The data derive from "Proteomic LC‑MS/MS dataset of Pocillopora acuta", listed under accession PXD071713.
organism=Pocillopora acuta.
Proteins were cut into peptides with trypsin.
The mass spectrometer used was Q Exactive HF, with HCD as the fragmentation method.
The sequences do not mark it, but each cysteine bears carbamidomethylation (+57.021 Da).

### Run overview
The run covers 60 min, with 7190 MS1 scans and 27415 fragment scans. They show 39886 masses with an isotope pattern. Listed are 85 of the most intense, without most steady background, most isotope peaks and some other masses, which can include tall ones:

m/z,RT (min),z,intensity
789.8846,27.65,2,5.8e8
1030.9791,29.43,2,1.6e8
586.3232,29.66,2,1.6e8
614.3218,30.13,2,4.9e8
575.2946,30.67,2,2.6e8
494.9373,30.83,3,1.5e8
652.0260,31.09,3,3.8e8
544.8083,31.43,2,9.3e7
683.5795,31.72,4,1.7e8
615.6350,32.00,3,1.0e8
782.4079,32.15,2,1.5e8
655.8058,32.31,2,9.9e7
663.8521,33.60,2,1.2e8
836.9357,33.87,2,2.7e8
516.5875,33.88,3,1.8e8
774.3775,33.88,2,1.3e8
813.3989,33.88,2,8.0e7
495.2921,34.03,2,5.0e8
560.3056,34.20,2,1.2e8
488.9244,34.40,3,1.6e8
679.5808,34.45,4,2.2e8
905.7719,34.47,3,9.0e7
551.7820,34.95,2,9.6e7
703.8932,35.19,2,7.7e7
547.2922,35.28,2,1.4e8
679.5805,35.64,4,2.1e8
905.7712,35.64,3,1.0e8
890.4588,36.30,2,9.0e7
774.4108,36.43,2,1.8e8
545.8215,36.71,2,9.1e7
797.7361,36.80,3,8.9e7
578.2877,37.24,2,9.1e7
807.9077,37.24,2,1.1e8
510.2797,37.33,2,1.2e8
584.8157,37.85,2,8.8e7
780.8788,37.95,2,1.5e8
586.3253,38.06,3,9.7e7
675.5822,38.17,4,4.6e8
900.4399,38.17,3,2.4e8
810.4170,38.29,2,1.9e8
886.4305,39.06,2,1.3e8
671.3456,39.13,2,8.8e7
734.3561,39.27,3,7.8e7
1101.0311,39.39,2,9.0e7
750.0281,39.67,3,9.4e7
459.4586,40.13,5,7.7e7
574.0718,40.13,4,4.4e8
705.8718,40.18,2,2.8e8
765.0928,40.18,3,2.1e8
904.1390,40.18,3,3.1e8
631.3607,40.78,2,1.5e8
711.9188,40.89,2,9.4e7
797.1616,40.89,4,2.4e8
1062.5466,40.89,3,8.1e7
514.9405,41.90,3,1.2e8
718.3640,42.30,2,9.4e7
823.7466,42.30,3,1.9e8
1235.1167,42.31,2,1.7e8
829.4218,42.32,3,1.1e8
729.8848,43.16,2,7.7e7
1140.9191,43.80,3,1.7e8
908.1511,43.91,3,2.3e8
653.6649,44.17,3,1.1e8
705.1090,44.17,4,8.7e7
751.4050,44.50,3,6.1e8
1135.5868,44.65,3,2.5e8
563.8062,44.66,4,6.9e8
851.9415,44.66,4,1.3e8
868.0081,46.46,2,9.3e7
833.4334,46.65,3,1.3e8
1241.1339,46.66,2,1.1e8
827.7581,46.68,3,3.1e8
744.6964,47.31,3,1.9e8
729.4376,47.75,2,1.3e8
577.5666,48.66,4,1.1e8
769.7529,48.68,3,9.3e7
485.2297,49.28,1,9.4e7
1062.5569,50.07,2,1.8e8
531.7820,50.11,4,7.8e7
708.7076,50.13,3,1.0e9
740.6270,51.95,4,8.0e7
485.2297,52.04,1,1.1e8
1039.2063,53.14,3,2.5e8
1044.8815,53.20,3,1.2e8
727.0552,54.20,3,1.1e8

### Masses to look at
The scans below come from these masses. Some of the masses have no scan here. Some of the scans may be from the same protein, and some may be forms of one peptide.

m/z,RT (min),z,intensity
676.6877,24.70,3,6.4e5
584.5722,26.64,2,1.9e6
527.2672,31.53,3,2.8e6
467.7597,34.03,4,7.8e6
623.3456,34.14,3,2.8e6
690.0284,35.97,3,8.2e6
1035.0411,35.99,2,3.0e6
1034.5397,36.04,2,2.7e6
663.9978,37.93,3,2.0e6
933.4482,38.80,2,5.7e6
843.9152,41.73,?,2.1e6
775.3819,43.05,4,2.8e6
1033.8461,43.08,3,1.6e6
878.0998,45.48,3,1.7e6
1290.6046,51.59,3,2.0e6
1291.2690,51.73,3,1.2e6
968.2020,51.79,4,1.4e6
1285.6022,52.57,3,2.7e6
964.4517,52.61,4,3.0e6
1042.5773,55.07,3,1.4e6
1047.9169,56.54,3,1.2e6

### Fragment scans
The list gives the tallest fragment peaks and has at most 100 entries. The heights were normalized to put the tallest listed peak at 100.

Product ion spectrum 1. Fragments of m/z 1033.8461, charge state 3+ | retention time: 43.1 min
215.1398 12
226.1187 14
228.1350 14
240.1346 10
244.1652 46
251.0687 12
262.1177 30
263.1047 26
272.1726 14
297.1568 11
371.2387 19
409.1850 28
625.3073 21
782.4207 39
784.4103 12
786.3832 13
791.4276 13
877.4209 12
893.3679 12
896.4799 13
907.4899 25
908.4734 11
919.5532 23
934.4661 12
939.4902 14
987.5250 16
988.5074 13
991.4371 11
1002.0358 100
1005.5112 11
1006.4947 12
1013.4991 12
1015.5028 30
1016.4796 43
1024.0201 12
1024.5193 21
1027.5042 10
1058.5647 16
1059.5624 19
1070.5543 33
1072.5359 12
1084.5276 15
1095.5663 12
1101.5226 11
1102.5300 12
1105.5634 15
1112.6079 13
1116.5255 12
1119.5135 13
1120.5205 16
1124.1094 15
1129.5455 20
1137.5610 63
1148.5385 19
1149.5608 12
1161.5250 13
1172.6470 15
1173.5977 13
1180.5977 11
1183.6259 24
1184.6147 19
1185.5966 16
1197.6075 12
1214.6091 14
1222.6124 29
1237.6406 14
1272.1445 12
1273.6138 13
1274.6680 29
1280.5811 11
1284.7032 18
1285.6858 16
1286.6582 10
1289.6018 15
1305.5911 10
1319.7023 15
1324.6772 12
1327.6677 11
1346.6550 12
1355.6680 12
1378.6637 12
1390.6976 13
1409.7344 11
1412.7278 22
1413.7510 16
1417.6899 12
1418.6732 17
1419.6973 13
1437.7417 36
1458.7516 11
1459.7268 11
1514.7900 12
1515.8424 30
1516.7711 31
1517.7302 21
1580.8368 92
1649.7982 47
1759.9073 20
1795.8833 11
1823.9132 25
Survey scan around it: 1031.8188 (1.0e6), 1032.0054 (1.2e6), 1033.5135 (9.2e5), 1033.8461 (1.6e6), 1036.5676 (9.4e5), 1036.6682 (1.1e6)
Ranked matches:
1) FNFFVGLPNGNNKPFMTADMEIKDVPR via the M+1 peak (high, 85%)
Interpreted peaks: b_2 at 262.1177, y_2 at 272.1726, y_3 at 371.2387, b_3 at 409.1850, y_8 at 987.5250, p-H2O(3+) at 1027.5042, y_9-H2O at 1084.5276, y_20(2+) at 1137.5610, y_10 at 1173.5977, y_21-NH3(2+) at 1185.5966, y_22(2+) at 1222.6124, y_23(2+) at 1272.1445, b_24-H2O(2+) at 1355.6680, y_14 at 1649.7982, y_15-H2O at 1759.9073

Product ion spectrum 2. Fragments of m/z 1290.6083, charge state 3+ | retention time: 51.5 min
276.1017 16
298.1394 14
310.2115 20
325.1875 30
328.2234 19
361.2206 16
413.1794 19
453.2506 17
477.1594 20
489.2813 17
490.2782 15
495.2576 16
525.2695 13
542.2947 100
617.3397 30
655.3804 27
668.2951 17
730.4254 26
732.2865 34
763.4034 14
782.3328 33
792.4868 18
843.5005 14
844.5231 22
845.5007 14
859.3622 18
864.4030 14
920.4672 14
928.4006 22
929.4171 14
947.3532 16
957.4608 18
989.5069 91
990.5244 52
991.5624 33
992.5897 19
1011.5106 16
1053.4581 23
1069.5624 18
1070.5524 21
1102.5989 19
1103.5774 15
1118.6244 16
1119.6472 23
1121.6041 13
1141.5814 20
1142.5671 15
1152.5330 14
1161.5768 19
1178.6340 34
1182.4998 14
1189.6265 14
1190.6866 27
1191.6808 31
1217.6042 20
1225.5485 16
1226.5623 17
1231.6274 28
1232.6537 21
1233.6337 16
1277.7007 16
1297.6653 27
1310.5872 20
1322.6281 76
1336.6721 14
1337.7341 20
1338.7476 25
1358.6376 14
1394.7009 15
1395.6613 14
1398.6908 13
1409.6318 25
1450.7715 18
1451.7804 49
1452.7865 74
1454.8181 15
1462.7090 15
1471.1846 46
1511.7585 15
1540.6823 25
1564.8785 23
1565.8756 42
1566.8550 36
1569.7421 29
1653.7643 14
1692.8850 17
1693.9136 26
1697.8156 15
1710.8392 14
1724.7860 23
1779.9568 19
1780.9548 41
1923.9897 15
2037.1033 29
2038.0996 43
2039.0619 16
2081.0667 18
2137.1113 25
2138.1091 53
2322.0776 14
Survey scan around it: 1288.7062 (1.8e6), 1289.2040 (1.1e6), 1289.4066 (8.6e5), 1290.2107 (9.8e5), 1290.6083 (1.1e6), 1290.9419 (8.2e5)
Ranked matches:
1) M[+15.9949]DVDPSAPVPEAPPQPNCLIALMVQEGVDFHCYR via the M+1 peak (high, 85%)
2) MDVDP[+15.9949]SAPVPEAPPQPNCLIALMVQEGVDFHCYR via the M+1 peak (very low, 5%)
Interpreted peaks, taking the likeliest candidate: b_3-CH4SO at 298.1394, b_4 at 477.1594, b_7 at 732.2865, y_5 at 782.3328, b_9 at 928.4006, y_8 at 1053.4581, y_19-H2O(2+) at 1152.5330, y_9 at 1182.4998, b_12 at 1225.5485, b_12 M+1 at 1226.5623, y_22(2+) at 1322.6281, y_11 at 1409.6318, y_25-NH3(2+) at 1462.7090, y_25(2+) at 1471.1846, y_12 at 1540.6823, y_13 at 1653.7643, y_14 at 1724.7860, y_19 at 2322.0776

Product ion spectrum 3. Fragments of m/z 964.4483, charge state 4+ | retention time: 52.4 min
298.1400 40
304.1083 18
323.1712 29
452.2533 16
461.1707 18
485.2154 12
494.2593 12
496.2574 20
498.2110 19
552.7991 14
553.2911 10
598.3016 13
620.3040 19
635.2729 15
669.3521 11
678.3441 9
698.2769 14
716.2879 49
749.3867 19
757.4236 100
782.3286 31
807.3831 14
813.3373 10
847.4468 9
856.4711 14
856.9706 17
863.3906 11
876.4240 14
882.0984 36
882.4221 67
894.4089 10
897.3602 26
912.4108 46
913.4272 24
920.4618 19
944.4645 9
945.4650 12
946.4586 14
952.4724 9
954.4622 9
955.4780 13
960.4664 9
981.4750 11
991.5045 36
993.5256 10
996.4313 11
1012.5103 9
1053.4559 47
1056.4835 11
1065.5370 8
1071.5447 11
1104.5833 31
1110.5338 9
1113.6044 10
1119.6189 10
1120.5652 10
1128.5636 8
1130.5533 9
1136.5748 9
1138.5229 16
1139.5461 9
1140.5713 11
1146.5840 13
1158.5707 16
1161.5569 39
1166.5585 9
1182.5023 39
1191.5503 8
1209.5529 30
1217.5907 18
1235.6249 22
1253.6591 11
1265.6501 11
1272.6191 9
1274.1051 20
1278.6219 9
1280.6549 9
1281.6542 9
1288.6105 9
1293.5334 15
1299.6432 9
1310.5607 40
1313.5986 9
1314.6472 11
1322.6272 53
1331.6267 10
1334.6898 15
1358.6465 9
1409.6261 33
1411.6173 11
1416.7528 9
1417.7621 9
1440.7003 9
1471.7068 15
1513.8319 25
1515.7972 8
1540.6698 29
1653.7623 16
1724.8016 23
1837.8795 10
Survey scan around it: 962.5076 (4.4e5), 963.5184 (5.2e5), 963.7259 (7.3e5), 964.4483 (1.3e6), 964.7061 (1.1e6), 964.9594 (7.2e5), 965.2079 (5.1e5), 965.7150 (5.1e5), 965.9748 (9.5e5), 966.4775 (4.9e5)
Ranked matches:
1) MDVDPSAPVPEAPPQPNCLIALMVQEGVDFHCYR via the M+2 peak (very high, 98%)
Interpreted peaks: internal-PEA at 298.1400, internal-PPQ at 323.1712, internal-PSAPV at 452.2533, b_4 at 461.1707, internal-PNCL at 485.2154, internal-PVPEA at 494.2593, y_3 at 498.2110, internal-PNCLI at 598.3016, internal-PEAPPQ at 620.3040, y_4 at 635.2729, b_7-H2O at 698.2769, b_7 at 716.2879, y_5 at 782.3286, b_8 at 813.3373, y_22(3+) at 882.0984, b_9-H2O at 894.4089, y_6 at 897.3602, b_9 at 912.4108, y_7 at 996.4313, y_8 at 1053.4559, b_11 at 1138.5229, y_19(2+) at 1161.5569, y_9 at 1182.5023, b_12-H2O at 1191.5503, b_12 at 1209.5529, y_21(2+) at 1274.1051, b_13-H2O at 1288.6105, y_10-NH3 at 1293.5334, y_10 at 1310.5607, y_22-H2O(2+) at 1313.5986, y_22(2+) at 1322.6272, y_11 at 1409.6261, y_12 at 1540.6698, y_13 at 1653.7623, y_14 at 1724.8016, y_15 at 1837.8795

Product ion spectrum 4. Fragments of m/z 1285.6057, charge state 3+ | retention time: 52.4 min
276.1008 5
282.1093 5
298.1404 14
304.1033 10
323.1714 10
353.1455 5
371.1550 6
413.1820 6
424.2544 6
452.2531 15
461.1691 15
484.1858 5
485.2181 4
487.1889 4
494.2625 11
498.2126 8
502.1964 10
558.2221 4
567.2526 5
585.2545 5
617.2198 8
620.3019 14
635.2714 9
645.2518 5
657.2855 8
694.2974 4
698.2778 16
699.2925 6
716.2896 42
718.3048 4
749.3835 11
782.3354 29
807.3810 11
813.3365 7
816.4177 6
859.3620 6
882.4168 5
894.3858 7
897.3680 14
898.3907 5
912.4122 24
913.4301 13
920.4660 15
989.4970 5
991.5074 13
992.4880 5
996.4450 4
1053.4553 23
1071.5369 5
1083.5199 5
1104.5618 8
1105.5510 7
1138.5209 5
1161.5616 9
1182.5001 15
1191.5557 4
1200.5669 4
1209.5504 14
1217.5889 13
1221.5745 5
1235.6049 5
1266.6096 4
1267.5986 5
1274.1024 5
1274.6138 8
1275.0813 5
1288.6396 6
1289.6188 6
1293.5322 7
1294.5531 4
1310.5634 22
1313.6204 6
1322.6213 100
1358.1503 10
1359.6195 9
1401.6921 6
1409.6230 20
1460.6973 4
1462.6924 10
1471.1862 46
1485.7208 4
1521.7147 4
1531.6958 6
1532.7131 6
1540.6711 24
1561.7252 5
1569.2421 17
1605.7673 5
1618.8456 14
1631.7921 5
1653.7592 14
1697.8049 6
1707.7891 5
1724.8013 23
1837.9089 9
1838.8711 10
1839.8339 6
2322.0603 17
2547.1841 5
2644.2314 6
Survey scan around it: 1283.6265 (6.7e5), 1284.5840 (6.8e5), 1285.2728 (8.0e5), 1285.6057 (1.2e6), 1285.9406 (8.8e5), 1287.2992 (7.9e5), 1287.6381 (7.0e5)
Ranked matches:
1) MDVDPSAPVPEAPPQPNCLIALMVQEGVDFHCYR via the M+2 peak (very high, 99%)
Interpreted peaks: internal-PEA at 298.1404, internal-PPQ at 323.1714, internal-DPSA at 371.1550, internal-PSAPV at 452.2531, b_4 at 461.1691, internal-PNCL at 485.2181, internal-PVPEA at 494.2625, y_3 at 498.2126, b_5 at 558.2221, internal-PEAPPQ at 620.3019, y_4 at 635.2714, b_6 at 645.2518, internal-PPQPNC at 694.2974, b_7-H2O at 698.2778, b_7 at 716.2896, y_5 at 782.3354, b_8 at 813.3365, b_9-H2O at 894.3858, y_6 at 897.3680, b_9 at 912.4122, y_7 at 996.4450, y_8 at 1053.4553, b_11 at 1138.5209, y_19(2+) at 1161.5616, y_9 at 1182.5001, b_12-H2O at 1191.5557, b_12 at 1209.5504, y_21(2+) at 1274.1024, y_21(2+) M+1 at 1274.6138, y_10-NH3 at 1293.5322, y_10 at 1310.5634, y_22-H2O(2+) at 1313.6204, y_22(2+) at 1322.6213, y_23(2+) at 1358.1503, y_11 at 1409.6230, y_25-NH3(2+) at 1462.6924, y_25(2+) at 1471.1862, b_15 at 1531.6958, y_12 at 1540.6711, y_27(2+) at 1569.2421, y_13 at 1653.7592, y_14-NH3 at 1707.7891, y_14 at 1724.8013, y_15 at 1837.9089, b_33(2+) at 1839.8339, y_19 at 2322.0603, y_21 at 2547.1841, y_22 at 2644.2314

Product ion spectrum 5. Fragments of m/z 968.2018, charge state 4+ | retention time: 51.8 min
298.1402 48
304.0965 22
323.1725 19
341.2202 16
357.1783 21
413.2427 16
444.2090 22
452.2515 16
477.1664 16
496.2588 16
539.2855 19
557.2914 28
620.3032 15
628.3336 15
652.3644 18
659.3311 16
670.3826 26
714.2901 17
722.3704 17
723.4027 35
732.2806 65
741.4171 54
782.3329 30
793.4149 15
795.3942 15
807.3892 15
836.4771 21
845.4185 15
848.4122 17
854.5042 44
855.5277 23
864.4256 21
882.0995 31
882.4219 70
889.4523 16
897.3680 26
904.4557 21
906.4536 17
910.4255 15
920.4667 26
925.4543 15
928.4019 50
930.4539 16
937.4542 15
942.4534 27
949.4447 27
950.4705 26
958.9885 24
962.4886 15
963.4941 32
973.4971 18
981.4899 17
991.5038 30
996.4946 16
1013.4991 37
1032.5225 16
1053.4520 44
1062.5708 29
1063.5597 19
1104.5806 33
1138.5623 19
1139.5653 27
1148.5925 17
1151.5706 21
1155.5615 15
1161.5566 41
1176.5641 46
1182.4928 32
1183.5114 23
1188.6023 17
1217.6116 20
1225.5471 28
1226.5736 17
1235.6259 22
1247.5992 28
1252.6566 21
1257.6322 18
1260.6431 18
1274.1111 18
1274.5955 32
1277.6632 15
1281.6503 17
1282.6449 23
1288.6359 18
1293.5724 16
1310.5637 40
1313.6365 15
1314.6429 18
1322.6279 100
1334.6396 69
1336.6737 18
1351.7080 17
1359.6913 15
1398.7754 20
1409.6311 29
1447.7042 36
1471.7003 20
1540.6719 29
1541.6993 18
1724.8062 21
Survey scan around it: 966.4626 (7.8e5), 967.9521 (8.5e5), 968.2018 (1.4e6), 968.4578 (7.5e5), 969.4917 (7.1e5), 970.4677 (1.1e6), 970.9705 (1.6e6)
Ranked matches:
1) M[+15.9949]DVDPSAPVPEAPPQPNCLIALMVQEGVDFHCYR via the M+1 peak (high, 85%)
Interpreted peaks: b_3-CH4SO at 298.1402, internal-PPQ at 323.1725, internal-VQE at 357.1783, internal-PSAPV at 452.2515, b_4 at 477.1664, internal-PEAPPQ at 620.3032, b_7-H2O at 714.2901, b_7 at 732.2806, y_5 at 782.3329, y_22(3+) at 882.0995, y_6 at 897.3680, y_15-H2O(2+) at 910.4255, b_9 at 928.4019, y_8 at 1053.4520, y_19(2+) at 1161.5566, y_9 at 1182.4928, b_12 at 1225.5471, y_21(2+) at 1274.1111, y_10 at 1310.5637, y_22-H2O(2+) at 1313.6365, y_22(2+) at 1322.6279, y_11 at 1409.6311, y_12 at 1540.6719, y_14 at 1724.8062

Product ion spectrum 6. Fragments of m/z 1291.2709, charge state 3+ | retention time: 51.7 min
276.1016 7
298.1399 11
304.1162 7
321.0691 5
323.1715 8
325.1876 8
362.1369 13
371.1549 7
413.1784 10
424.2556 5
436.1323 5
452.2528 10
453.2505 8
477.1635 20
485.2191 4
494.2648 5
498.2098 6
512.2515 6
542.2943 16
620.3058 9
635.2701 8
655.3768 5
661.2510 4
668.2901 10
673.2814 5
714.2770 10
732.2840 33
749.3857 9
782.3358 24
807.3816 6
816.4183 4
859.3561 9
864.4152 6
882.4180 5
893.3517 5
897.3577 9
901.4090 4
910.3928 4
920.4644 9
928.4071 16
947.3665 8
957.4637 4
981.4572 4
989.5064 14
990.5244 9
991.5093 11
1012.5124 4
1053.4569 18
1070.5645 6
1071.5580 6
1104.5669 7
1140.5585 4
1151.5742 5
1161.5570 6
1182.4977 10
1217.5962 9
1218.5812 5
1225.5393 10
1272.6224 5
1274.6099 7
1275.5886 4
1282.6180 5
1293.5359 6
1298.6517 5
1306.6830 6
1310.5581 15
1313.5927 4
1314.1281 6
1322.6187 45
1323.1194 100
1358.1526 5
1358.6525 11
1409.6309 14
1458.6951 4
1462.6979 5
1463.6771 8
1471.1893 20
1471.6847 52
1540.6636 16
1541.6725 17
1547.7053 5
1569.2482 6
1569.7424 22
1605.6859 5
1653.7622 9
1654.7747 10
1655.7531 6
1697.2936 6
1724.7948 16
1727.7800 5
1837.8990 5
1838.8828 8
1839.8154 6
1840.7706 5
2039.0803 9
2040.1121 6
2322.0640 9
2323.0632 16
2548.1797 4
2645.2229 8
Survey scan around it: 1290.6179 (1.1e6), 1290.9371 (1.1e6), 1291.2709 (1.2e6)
Ranked matches:
1) M[+15.9949]DVDPSAPVPEAPPQPN[+0.9840]CLIALMVQEGVDFHCYR via the M+2 peak (moderate, 80%)
2) M[+15.9949]DVDPSAPVPEAPPQ[+0.9840]PNCLIALMVQEGVDFHCYR via the M+2 peak (very low, 5%)
Interpreted peaks, taking the likeliest candidate: b_3-CH4SO at 298.1399, internal-PPQ at 323.1715, b_3 at 362.1369, internal-DPSA at 371.1549, internal-PSAPV at 452.2528, b_4 at 477.1635, y_3 at 498.2098, internal-PEAPPQ at 620.3058, y_4 at 635.2701, b_6 at 661.2510, b_7-CH4SO at 668.2901, b_7-H2O at 714.2770, b_7 at 732.2840, y_5 at 782.3358, y_6 at 897.3577, b_9-H2O at 910.3928, b_9 at 928.4071, y_8 at 1053.4569, y_9 at 1182.4977, b_12 at 1225.5393, y_10-NH3 at 1293.5359, y_10 at 1310.5581, y_22-H2O(2+) at 1314.1281, y_22(2+) at 1323.1194, y_23(2+) at 1358.6525, y_11 at 1409.6309, y_25-H2O(2+) at 1462.6979, y_25(2+) at 1471.6847, y_12 at 1540.6636, y_12 M+1 at 1541.6725, b_15 at 1547.7053, y_27(2+) at 1569.7424, y_13 at 1653.7622, y_13 M+1 at 1654.7747, y_30(2+) at 1697.2936, y_14 at 1724.7948, b_33-NH3(2+) at 1839.8154, y_19 at 2323.0632, y_21 at 2548.1797, y_22 at 2645.2229

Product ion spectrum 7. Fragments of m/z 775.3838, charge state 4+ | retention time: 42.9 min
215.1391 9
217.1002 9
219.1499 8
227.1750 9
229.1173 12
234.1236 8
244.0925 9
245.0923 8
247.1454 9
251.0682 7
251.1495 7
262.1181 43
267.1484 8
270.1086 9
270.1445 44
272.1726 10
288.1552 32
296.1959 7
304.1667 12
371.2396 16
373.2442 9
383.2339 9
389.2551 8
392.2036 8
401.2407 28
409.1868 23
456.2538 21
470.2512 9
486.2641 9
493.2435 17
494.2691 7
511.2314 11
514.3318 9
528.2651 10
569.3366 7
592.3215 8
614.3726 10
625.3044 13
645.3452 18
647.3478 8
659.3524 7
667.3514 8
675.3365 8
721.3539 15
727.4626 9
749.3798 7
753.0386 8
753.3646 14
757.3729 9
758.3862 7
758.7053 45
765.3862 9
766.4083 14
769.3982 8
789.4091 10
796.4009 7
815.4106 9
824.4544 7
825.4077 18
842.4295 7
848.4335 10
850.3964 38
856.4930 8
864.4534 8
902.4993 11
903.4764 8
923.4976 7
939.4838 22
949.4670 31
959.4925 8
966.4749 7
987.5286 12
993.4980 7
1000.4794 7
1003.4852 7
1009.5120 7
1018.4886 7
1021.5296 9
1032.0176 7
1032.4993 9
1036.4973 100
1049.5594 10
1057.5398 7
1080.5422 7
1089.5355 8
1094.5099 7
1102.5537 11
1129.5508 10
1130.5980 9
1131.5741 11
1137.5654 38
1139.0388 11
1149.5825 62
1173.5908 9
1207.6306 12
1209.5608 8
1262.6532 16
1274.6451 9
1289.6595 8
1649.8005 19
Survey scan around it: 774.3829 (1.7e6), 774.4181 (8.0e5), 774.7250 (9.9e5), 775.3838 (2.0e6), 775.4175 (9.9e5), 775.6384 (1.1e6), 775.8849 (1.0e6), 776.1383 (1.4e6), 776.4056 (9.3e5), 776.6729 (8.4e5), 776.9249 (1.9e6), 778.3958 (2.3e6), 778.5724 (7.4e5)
Ranked matches:
1) FNFFVGLPNGNNKPFMTADMEIKDVPR (very high, 99%)
Interpreted peaks: a_2 at 234.1236, b_2-NH3 at 245.0923, b_2 at 262.1181, y_2 at 272.1726, internal-FVG at 304.1667, y_3 at 371.2396, b_3 at 409.1868, y_4 at 486.2641, y_8(2+) at 494.2691, y_5 at 614.3726, internal-PNGNNK at 625.3044, y_20(3+) at 758.7053, b_14-NH3(2+) at 765.3862, y_21(3+) at 796.4009, y_22(3+) at 815.4106, y_14(2+) at 825.4077, y_23(3+) at 848.4335, y_7 at 856.4930, y_8 at 987.5286, y_17(2+) at 1003.4852, y_18(2+) at 1032.0176, y_9 at 1102.5537, y_20(2+) at 1137.5654, y_10 at 1173.5908, y_11 at 1274.6451, y_14 at 1649.8005

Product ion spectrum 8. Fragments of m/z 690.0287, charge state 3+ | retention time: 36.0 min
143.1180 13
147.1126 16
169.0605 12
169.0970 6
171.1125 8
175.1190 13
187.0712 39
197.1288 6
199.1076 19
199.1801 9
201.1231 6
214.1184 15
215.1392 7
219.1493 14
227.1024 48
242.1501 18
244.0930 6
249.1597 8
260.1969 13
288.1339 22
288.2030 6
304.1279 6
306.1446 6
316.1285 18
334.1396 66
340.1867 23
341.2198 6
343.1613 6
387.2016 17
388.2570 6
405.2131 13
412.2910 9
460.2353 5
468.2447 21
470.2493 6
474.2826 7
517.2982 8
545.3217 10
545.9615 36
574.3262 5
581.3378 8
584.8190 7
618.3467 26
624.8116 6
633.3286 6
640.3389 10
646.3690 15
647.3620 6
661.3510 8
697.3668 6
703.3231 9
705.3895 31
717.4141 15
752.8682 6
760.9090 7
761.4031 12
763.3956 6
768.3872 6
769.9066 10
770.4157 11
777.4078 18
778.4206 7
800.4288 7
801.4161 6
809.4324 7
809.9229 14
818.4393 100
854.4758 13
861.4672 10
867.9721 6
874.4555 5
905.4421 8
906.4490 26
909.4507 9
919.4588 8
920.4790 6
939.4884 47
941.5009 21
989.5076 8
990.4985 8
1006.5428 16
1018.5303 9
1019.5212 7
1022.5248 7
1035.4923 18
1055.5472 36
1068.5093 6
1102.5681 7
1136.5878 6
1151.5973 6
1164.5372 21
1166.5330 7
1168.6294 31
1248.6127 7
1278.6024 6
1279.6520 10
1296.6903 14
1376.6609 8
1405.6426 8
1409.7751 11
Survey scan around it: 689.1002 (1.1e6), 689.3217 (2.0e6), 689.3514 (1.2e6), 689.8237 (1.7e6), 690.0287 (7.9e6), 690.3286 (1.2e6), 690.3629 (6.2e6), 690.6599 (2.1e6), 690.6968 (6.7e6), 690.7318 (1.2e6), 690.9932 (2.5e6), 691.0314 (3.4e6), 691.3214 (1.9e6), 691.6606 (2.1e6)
Ranked matches:
1) EGFVPELQLNSHVTEQLK (very high, 99%)
Interpreted peaks: y_1 at 147.1126, b_2-H2O at 169.0605, b_2 at 187.0712, internal-VP at 197.1288, internal-PE-CO at 199.1076, internal-VT at 201.1231, internal-PE at 227.1024, internal-LQ at 242.1501, y_2 at 260.1969, a_3 at 306.1446, b_3-H2O at 316.1285, b_3 at 334.1396, internal-PEL at 340.1867, y_3 at 388.2570, internal-PELQ at 468.2447, y_4 at 517.2982, y_10(2+) at 584.8190, y_5 at 618.3467, y_11-NH3(2+) at 640.3389, y_12(2+) at 705.3895, y_6 at 717.4141, y_13-H2O(2+) at 760.9090, y_13-NH3(2+) at 761.4031, y_13(2+) at 769.9066, y_14-H2O(2+) at 809.4324, y_14-NH3(2+) at 809.9229, y_14(2+) at 818.4393, y_7 at 854.4758, y_15(2+) at 867.9721, y_8 at 941.5009, y_9 at 1055.5472, y_10-NH3 at 1151.5973, y_10 at 1168.6294, y_11-NH3 at 1279.6520, y_11 at 1296.6903, y_12 at 1409.7751
Another precursor seems to contribute: AVMTYVSSYYHAFTSSQK, 3+, precursor 690.66. Ions: b_2 at 171.1125, y_7 at 768.3872, y_8 at 905.4421, y_9 at 1068.5093, y_12 at 1405.6426

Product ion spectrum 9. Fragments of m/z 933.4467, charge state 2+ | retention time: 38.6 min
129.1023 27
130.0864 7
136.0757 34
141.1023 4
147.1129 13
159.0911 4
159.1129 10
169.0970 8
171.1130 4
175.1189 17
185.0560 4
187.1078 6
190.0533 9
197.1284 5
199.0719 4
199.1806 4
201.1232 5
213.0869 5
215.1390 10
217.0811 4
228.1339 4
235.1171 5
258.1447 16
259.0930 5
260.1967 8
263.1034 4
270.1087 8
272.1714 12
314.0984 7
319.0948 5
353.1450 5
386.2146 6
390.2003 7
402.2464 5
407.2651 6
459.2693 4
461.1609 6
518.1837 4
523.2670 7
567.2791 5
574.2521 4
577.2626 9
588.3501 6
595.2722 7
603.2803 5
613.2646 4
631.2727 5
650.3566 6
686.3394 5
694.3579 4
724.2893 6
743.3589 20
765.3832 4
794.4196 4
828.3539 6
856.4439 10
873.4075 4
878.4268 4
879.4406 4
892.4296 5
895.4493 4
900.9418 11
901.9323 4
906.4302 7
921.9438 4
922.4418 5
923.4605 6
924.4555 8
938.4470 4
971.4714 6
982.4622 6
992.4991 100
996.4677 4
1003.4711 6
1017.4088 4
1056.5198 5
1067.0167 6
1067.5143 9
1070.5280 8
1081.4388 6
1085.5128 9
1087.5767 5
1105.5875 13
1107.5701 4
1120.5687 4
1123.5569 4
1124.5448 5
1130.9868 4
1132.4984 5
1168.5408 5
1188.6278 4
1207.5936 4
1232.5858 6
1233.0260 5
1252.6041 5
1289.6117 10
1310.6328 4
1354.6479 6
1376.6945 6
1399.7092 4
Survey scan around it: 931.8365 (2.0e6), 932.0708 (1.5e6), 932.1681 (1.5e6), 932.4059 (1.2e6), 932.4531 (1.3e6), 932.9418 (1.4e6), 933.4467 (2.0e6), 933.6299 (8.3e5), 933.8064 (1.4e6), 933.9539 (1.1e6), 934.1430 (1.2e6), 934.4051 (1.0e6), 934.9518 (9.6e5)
Ranked matches:
1) EIGPDTM[+15.9949]IPCFSVNIR via the M+1 peak (high, 90%)
Interpreted peaks: y_1 at 175.1189, a_2 at 215.1390, internal-GPD at 270.1087, y_3 at 402.2464, internal-PDTM[+15.9949]I at 574.2521, y_5 at 588.3501, b_6-H2O at 595.2722, b_8 at 873.4075, y_7-NH3 at 878.4268, y_7 at 895.4493, y_8 at 992.4991, y_9-H2O at 1087.5767, y_9 at 1105.5875, y_10-CH4SO at 1188.6278, y_10 at 1252.6041

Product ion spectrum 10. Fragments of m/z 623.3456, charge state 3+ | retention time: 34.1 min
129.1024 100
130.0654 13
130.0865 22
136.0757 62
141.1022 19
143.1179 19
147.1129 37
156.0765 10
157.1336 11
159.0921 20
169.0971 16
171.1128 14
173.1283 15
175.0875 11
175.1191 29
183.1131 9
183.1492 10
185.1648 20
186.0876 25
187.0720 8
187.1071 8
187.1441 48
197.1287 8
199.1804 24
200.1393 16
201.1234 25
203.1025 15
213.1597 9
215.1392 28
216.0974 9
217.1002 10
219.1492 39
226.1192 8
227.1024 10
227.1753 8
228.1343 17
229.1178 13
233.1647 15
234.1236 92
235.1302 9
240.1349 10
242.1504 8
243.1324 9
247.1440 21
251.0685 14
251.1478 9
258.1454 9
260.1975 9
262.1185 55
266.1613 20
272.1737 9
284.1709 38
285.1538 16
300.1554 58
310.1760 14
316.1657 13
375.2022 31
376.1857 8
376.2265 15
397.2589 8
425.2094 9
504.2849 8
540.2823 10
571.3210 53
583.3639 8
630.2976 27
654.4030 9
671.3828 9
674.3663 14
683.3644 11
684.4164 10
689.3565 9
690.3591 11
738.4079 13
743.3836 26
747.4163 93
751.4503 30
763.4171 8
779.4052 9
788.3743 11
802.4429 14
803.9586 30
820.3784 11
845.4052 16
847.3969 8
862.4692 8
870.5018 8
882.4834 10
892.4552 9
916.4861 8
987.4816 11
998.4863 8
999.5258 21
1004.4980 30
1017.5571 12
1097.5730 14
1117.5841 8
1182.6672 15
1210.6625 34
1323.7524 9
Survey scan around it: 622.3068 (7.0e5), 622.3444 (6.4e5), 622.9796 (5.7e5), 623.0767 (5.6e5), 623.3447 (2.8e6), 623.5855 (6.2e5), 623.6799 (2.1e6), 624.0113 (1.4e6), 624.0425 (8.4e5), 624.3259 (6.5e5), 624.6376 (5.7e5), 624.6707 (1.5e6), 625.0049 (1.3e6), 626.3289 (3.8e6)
Ranked matches:
1) NFIPNRFDIPASVIHK (very high, 99%)
Interpreted peaks: y_1-H2O at 129.1024, y_1-NH3 at 130.0865, y_1 at 147.1129, a_2 at 234.1236, internal-ASV-H2O at 240.1349, internal-ASV at 258.1454, b_2 at 262.1185, y_2-H2O at 266.1613, y_2 at 284.1709, b_3 at 375.2022, internal-FDI at 376.1857, y_7(2+) at 376.2265, y_3 at 397.2589, y_5 at 583.3639, internal-PNRFD at 630.2976, y_6 at 654.4030, y_13-H2O(2+) at 738.4079, internal-PNRFDI at 743.3836, y_13(2+) at 747.4163, y_7 at 751.4503, y_14(2+) at 803.9586, b_8-NH3 at 987.4816, b_8 at 1004.4980, b_9 at 1117.5841

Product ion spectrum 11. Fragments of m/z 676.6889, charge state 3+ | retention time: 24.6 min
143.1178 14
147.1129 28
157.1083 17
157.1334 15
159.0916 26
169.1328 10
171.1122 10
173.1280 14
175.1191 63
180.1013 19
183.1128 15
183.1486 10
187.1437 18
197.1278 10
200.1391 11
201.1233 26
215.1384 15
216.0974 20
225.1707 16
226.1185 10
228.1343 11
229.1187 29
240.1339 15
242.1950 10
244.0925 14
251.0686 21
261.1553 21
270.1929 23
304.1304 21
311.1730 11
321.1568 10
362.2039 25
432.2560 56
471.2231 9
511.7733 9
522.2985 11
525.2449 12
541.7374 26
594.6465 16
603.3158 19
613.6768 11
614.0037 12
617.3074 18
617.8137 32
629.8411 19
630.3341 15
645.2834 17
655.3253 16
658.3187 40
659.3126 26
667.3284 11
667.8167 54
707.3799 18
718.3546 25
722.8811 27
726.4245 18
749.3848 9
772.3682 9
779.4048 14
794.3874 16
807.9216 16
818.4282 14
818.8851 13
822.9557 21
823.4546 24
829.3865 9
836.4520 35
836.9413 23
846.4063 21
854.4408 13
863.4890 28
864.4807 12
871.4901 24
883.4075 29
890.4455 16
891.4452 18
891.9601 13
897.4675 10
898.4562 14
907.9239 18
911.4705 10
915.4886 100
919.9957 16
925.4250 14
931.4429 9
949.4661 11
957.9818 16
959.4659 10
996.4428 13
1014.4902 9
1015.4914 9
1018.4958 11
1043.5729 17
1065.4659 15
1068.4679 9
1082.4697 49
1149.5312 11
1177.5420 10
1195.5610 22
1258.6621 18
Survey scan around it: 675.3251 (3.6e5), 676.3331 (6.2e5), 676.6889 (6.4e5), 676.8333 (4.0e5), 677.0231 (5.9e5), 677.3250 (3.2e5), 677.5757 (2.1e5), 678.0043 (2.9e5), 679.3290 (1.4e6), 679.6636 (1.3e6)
Ranked matches:
1) LDQGGLWSQKPGQTAVTNK (very high, 99%)
Interpreted peaks: y_1 at 147.1129, imm. W at 159.0916, a_2 at 201.1233, internal-GGL at 228.1343, b_2 at 229.1187, y_2 at 261.1553, y_3 at 362.2039, b_5 at 471.2231, y_10(2+) at 522.2985, y_12(2+) at 629.8411, y_13(2+) at 722.8811, y_15(2+) at 807.9216, y_8 at 818.4282, y_16(2+) at 836.4520, y_17-NH3(2+) at 891.9601, y_9-H2O at 897.4675, y_9-NH3 at 898.4562, y_9 at 915.4886, y_18-NH3(2+) at 949.4661, y_18(2+) at 957.9818, y_10 at 1043.5729, y_12 at 1258.6621

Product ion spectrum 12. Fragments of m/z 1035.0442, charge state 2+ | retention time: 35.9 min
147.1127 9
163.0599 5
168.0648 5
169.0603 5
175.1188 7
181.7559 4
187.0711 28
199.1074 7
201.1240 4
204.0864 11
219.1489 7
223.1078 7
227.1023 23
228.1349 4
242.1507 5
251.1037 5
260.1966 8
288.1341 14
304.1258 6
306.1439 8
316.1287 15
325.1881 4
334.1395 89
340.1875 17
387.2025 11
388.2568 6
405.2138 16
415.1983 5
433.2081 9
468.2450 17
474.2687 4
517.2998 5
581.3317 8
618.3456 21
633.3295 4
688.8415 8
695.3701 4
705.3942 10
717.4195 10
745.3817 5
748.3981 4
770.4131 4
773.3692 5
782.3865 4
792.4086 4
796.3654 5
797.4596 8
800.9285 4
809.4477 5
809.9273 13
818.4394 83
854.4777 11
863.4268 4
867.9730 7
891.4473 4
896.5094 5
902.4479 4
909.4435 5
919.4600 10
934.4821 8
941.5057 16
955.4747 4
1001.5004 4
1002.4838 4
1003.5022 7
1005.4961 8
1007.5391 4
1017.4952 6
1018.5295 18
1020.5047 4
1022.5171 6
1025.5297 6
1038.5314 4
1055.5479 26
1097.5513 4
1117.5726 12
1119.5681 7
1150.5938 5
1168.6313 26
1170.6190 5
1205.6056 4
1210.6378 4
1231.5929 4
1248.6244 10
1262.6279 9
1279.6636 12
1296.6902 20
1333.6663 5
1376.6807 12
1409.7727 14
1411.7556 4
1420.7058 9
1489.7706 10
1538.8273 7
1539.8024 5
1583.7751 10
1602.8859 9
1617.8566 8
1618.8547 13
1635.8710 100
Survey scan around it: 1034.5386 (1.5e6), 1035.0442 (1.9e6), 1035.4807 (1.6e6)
Ranked matches:
1) EGFVPELQLNSHVTEQLK via the M+1 peak (very high, 99%)
Interpreted peaks: y_1 at 147.1127, b_2-H2O at 169.0603, b_2 at 187.0711, internal-PE-CO at 199.1074, internal-VT at 201.1240, internal-PE at 227.1023, internal-LN at 228.1349, internal-LQ at 242.1507, y_2 at 260.1966, a_3 at 306.1439, b_3-H2O at 316.1287, b_3 at 334.1395, internal-PEL at 340.1875, y_3 at 388.2568, a_4 at 405.2138, b_4-H2O at 415.1983, b_4 at 433.2081, internal-PELQ at 468.2450, y_4 at 517.2998, internal-PELQL at 581.3317, y_5 at 618.3456, internal-PELQLN at 695.3701, y_12(2+) at 705.3942, y_6 at 717.4195, y_14-NH3(2+) at 809.9273, y_14(2+) at 818.4394, y_7 at 854.4777, y_15(2+) at 867.9730, y_8 at 941.5057, p-H2O(2+) at 1025.5297, y_9 at 1055.5479, y_10 at 1168.6313, y_11-NH3 at 1279.6636, y_11 at 1296.6902, y_12 at 1409.7727, y_13 at 1538.8273, y_14-H2O at 1617.8566, y_14-NH3 at 1618.8547, y_14 at 1635.8710

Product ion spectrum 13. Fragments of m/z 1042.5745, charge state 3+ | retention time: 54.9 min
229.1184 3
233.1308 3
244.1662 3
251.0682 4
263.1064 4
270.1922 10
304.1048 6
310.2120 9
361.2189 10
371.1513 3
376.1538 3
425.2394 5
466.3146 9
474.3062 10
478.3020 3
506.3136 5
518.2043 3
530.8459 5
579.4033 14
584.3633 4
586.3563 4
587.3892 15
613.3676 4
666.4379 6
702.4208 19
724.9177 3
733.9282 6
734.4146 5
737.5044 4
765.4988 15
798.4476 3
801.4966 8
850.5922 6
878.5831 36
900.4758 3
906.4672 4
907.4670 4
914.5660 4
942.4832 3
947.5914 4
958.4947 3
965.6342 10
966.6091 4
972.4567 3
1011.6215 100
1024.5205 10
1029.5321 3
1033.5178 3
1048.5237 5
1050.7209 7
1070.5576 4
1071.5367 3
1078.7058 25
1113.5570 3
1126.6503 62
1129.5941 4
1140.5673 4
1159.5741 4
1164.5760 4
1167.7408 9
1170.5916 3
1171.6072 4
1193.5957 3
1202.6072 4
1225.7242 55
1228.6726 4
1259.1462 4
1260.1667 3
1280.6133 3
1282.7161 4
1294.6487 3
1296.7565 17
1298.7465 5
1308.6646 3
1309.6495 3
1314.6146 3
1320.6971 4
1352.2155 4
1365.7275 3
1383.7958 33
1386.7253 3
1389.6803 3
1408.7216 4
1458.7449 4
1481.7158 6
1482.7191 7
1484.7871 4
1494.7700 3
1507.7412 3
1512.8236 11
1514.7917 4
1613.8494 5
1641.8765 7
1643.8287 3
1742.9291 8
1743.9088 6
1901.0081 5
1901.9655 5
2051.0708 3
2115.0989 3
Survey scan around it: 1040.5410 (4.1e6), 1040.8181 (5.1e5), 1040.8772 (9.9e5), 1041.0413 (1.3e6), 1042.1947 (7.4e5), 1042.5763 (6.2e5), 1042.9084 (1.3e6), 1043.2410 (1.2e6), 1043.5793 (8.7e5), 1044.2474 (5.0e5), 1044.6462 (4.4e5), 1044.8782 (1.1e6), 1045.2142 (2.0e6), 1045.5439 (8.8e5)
Ranked matches:
1) RIPVISVISIMGTTEESAVDPLVDILSIR via the M+2 peak (low, 40%)
Interpreted peaks: b_2 at 270.1922, b_4 at 466.3146, b_9-H2O(2+) at 474.3062, b_10-H2O(2+) at 530.8459, b_5 at 579.4033, b_6 at 666.4379, a_7 at 737.5044, b_7 at 765.4988, a_8 at 850.5922, b_8 at 878.5831, b_9-H2O at 947.5914, y_20-NH3(2+) at 1071.5367, b_10 at 1078.7058, y_22-NH3(2+) at 1171.6072, y_25-H2O(2+) at 1320.6971

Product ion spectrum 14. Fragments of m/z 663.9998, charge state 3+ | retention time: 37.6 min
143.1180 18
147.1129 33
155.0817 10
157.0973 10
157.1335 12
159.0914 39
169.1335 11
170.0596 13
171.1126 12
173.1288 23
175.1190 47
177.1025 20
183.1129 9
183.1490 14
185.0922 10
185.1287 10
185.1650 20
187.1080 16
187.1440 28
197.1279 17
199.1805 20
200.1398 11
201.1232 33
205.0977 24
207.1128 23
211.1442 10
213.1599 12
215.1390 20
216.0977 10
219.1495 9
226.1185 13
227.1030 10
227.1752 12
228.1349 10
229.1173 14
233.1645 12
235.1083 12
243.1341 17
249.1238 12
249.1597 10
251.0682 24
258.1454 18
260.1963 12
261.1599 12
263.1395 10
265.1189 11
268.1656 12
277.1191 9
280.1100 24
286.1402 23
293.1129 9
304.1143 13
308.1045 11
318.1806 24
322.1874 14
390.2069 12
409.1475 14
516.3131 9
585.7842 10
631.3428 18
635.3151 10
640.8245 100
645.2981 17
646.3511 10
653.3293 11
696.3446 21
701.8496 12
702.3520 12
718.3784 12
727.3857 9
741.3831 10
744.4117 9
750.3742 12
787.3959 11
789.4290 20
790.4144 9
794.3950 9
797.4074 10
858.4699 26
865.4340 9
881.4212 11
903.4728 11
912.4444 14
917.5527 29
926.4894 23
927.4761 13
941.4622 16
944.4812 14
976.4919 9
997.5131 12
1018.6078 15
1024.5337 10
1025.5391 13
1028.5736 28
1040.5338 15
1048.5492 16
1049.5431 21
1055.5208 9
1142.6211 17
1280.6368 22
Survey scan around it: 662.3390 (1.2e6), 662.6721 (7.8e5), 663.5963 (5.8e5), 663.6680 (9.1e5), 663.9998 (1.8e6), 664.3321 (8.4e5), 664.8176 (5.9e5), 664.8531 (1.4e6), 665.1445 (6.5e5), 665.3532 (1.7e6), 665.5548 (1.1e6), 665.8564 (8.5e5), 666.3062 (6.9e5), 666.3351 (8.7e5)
Ranked matches:
1) GFLVYEPGAEHAELMLGR via the M+1 peak (high, 90%)
Interpreted peaks: y_1 at 175.1190, a_2 at 177.1025, b_2 at 205.0977, b_3 at 318.1806, y_12(2+) at 640.8245, y_13-H2O(2+) at 696.3446, y_7 at 789.4290, y_8 at 926.4894, y_9 at 1055.5208, y_12 at 1280.6368

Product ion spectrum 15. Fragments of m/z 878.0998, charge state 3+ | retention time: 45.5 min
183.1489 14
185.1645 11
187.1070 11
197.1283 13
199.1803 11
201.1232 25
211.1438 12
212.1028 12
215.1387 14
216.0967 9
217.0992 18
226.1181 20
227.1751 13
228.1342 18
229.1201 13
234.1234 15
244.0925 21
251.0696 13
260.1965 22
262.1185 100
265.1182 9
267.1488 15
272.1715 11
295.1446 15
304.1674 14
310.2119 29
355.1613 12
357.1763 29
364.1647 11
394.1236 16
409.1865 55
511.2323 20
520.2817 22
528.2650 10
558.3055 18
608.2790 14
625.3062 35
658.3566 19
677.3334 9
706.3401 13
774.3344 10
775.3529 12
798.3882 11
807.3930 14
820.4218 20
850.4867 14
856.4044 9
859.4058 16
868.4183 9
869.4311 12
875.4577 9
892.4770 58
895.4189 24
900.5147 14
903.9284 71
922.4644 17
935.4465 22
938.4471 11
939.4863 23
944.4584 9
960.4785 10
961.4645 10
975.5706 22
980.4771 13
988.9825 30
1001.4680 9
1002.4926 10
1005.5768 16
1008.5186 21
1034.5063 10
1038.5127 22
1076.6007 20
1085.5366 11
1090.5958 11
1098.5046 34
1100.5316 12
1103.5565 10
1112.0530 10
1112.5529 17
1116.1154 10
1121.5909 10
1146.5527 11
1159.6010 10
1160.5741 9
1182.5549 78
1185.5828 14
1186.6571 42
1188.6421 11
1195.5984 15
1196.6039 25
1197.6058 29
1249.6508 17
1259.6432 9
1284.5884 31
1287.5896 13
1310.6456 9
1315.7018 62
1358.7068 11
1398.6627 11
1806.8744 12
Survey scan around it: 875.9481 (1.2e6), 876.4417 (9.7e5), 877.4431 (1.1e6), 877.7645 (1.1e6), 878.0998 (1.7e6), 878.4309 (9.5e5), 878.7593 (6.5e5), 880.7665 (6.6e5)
Ranked matches:
1) FNFFVGLPNGNNKPFMTADMEIK via the M+1 peak (very high, 99%)
Interpreted peaks: a_2 at 234.1234, y_2 at 260.1965, b_2 at 262.1185, internal-FVG at 304.1674, b_3 at 409.1865, y_4 at 520.2817, internal-PNGNNK at 625.3062, y_6 at 706.3401, y_14(2+) at 798.3882, y_7 at 807.3930, y_16-NH3(2+) at 895.4189, y_16(2+) at 903.9284, y_17(2+) at 960.4785, y_18-NH3(2+) at 980.4771, y_18(2+) at 988.9825, y_19(2+) at 1038.5127, y_20(2+) at 1112.0530, y_20(2+) M+1 at 1112.5529, y_10 at 1182.5549, y_21(2+) at 1185.5828, y_11 at 1310.6456, y_16 at 1806.8744

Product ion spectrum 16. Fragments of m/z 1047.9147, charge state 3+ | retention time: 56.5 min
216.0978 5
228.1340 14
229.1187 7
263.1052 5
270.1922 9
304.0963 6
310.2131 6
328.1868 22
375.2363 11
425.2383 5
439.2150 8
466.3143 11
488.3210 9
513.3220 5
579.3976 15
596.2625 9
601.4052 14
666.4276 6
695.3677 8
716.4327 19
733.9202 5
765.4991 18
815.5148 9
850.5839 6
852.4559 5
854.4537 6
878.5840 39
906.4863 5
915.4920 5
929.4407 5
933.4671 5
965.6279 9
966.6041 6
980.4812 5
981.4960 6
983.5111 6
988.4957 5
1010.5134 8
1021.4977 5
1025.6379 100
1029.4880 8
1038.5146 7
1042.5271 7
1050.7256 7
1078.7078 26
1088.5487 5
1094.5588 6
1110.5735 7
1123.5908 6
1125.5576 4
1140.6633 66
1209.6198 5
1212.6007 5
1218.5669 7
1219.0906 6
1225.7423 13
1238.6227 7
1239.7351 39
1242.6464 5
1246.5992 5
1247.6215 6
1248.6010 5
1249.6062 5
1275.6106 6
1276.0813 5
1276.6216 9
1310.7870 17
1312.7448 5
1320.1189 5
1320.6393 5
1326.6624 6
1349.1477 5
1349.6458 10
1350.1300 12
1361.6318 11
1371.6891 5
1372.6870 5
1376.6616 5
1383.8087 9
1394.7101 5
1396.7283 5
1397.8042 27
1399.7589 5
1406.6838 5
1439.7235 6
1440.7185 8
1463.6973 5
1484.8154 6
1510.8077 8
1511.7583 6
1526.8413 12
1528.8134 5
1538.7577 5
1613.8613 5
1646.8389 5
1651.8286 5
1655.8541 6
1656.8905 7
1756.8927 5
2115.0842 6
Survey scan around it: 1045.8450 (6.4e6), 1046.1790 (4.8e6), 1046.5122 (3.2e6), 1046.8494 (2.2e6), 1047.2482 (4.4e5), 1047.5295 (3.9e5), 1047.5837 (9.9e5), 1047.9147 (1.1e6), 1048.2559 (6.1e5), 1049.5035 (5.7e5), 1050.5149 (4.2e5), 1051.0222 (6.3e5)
Ranked matches:
1) RIPVISVISIM[+15.9949]GTTEESAVDPLVDILSIR via the M+2 peak (very high, 99%)
Interpreted peaks: internal-DI at 229.1187, b_2 at 270.1922, internal-IPV at 310.2131, internal-LVD at 328.1868, y_3 at 375.2363, internal-VDPL at 425.2383, b_4 at 466.3143, y_4 at 488.3210, y_9(2+) at 513.3220, b_5 at 579.3976, y_5 at 601.4052, b_6 at 666.4276, y_6 at 716.4327, b_14-H2O(2+) at 733.9202, b_7 at 765.4991, a_8 at 850.5839, b_8 at 878.5840, b_17-H2O(2+) at 906.4863, b_17(2+) at 915.4920, b_9 at 965.6279, y_9 at 1025.6379, b_10 at 1078.7078, y_10 at 1140.6633, b_11 at 1225.7423, y_11 at 1239.7351, y_12 at 1310.7870, b_13 at 1383.8087, y_13 at 1397.8042, y_14 at 1526.8413, b_20 at 2115.0842

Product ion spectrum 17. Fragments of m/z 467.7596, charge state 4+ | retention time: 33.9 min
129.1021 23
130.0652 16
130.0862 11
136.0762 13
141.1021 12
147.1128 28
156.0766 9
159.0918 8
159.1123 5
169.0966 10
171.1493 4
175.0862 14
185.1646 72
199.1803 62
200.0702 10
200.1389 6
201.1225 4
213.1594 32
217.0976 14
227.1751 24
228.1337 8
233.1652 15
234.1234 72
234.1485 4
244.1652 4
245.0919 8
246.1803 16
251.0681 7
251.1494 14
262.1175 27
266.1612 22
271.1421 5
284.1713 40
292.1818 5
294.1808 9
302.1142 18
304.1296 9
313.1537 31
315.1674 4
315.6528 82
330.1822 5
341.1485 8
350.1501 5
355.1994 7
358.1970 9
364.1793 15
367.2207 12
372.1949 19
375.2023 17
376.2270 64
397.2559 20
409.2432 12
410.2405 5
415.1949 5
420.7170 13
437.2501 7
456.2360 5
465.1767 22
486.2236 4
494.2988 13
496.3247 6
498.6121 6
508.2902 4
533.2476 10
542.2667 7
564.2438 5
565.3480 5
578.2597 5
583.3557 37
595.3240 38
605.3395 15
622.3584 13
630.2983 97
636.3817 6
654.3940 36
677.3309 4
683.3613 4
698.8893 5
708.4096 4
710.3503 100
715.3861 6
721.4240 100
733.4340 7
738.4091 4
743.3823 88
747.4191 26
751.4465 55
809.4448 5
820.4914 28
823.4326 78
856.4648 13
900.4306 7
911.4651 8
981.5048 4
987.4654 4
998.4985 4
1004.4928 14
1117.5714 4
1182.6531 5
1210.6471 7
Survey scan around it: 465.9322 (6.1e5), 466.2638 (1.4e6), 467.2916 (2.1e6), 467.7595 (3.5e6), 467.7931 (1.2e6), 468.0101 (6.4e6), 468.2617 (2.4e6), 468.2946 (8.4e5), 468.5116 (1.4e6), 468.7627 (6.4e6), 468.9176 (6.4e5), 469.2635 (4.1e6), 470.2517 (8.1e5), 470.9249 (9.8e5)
The same neutral mass as scan 10, in a different charge state and at about the same time. Recurring here: that scan's y_1, y_2, y_3, y_5, y_6, y_7, y_7(2+) and y_13(2+).
Ranked matches:
1) NFIPNRFDIPASVIHK (very high, 99%)
Interpreted peaks: y_1-H2O at 129.1021, y_1-NH3 at 130.0862, y_1 at 147.1128, a_2 at 234.1234, b_2-NH3 at 245.0919, b_2 at 262.1175, y_2-H2O at 266.1612, y_2 at 284.1713, y_5(2+) at 292.1818, internal-PASV at 355.1994, y_7-H2O(2+) at 367.2207, b_3 at 375.2023, y_7(2+) at 376.2270, y_3 at 397.2559, internal-SVIH at 437.2501, y_4 at 496.3247, y_13(3+) at 498.6121, internal-NRFD at 533.2476, y_5-H2O at 565.3480, y_5 at 583.3557, internal-PASVIH at 605.3395, internal-PNRFD at 630.2983, y_6-H2O at 636.3817, y_6 at 654.3940, y_12(2+) at 698.8893, y_7-H2O at 733.4340, y_13-H2O(2+) at 738.4091, internal-PNRFDI at 743.3823, y_13(2+) at 747.4191, y_7 at 751.4465, b_8-NH3 at 987.4654, b_8 at 1004.4928, b_9 at 1117.5714

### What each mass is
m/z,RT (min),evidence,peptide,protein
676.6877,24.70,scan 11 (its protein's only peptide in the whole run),LDQGGLWSQKPGQTAVTNK,Uncharacterized protein (A0A3M6TYH7) (rests on one peptide)
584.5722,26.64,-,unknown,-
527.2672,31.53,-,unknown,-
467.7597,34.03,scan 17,NFIPNRFDIPASVIHK,Uncharacterized protein (A0AAU9WT10)
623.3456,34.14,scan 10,NFIPNRFDIPASVIHK,Uncharacterized protein (A0AAU9WT10)
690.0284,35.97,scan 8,EGFVPELQLNSHVTEQLK,Uncharacterized protein (A0AAU9WT10)
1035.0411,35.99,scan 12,EGFVPELQLNSHVTEQLK via the M+1 peak,Uncharacterized protein (A0AAU9WT10)
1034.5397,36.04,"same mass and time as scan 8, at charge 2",EGFVPELQLNSHVTEQLK,Uncharacterized protein (A0AAU9WT10)
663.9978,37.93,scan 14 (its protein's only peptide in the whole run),GFLVYEPGAEHAELMLGR via the M+1 peak,Uncharacterized protein (A0A3M6TYH7) (rests on one peptide)
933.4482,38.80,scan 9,EIGPDTM[+15.9949]IPCFSVNIR via the M+1 peak,Uncharacterized protein (A0AAU9WT10)
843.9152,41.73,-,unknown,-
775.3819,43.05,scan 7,FNFFVGLPNGNNKPFMTADMEIKDVPR,Uncharacterized protein (A0AAU9WT10)
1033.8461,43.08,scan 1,FNFFVGLPNGNNKPFMTADMEIKDVPR via the M+1 peak,Uncharacterized protein (A0AAU9WT10)
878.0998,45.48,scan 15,FNFFVGLPNGNNKPFMTADMEIK via the M+1 peak,Uncharacterized protein (A0AAU9WT10)
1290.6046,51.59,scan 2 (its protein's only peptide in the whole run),M[+15.9949]DVDPSAPVPEAPPQPNCLIALMVQEGVDFHCYR via the M+1 peak (site uncertain),Uncharacterized protein (A0A3M6TYH7) (rests on one peptide)
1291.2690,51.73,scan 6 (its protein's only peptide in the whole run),M[+15.9949]DVDPSAPVPEAPPQPN[+0.9840]CLIALMVQEGVDFHCYR via the M+2 peak (uncertain),Uncharacterized protein (A0A3M6TYH7) (rests on one peptide)
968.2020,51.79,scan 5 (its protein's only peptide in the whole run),M[+15.9949]DVDPSAPVPEAPPQPNCLIALMVQEGVDFHCYR via the M+1 peak,Uncharacterized protein (A0A3M6TYH7) (rests on one peptide)
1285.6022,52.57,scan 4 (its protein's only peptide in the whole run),MDVDPSAPVPEAPPQPNCLIALMVQEGVDFHCYR via the M+2 peak,Uncharacterized protein (A0A3M6TYH7) (rests on one peptide)
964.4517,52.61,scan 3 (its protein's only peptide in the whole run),MDVDPSAPVPEAPPQPNCLIALMVQEGVDFHCYR via the M+2 peak,Uncharacterized protein (A0A3M6TYH7) (rests on one peptide)
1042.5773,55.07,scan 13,RIPVISVISIMGTTEESAVDPLVDILSIR via the M+2 peak (only a guess),"Uncharacterized protein (A0AAU9WT10), if the peptide is right"
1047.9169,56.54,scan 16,RIPVISVISIM[+15.9949]GTTEESAVDPLVDILSIR via the M+2 peak,Uncharacterized protein (A0AAU9WT10)

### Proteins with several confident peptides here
- Scans 1, 7, 8, 9, 10, 12, 15, 16 and 17: 6 peptides of Uncharacterized protein (PMEA_00011938, A0AAU9WT10, Pocillopora meandrina). These scans cover residues 357-385, 423-440, 603-618, 817-843 and 1096-1111 of its 1394 residues. Scan 13 may belong here too.
- Scans 2, 3, 4, 5, 6, 11 and 14: 3 peptides of Uncharacterized protein (pdam_00000503, A0A3M6TYH7, Pocillopora damicornis). These scans cover residues 103-120 and 246-298 of its 307 residues.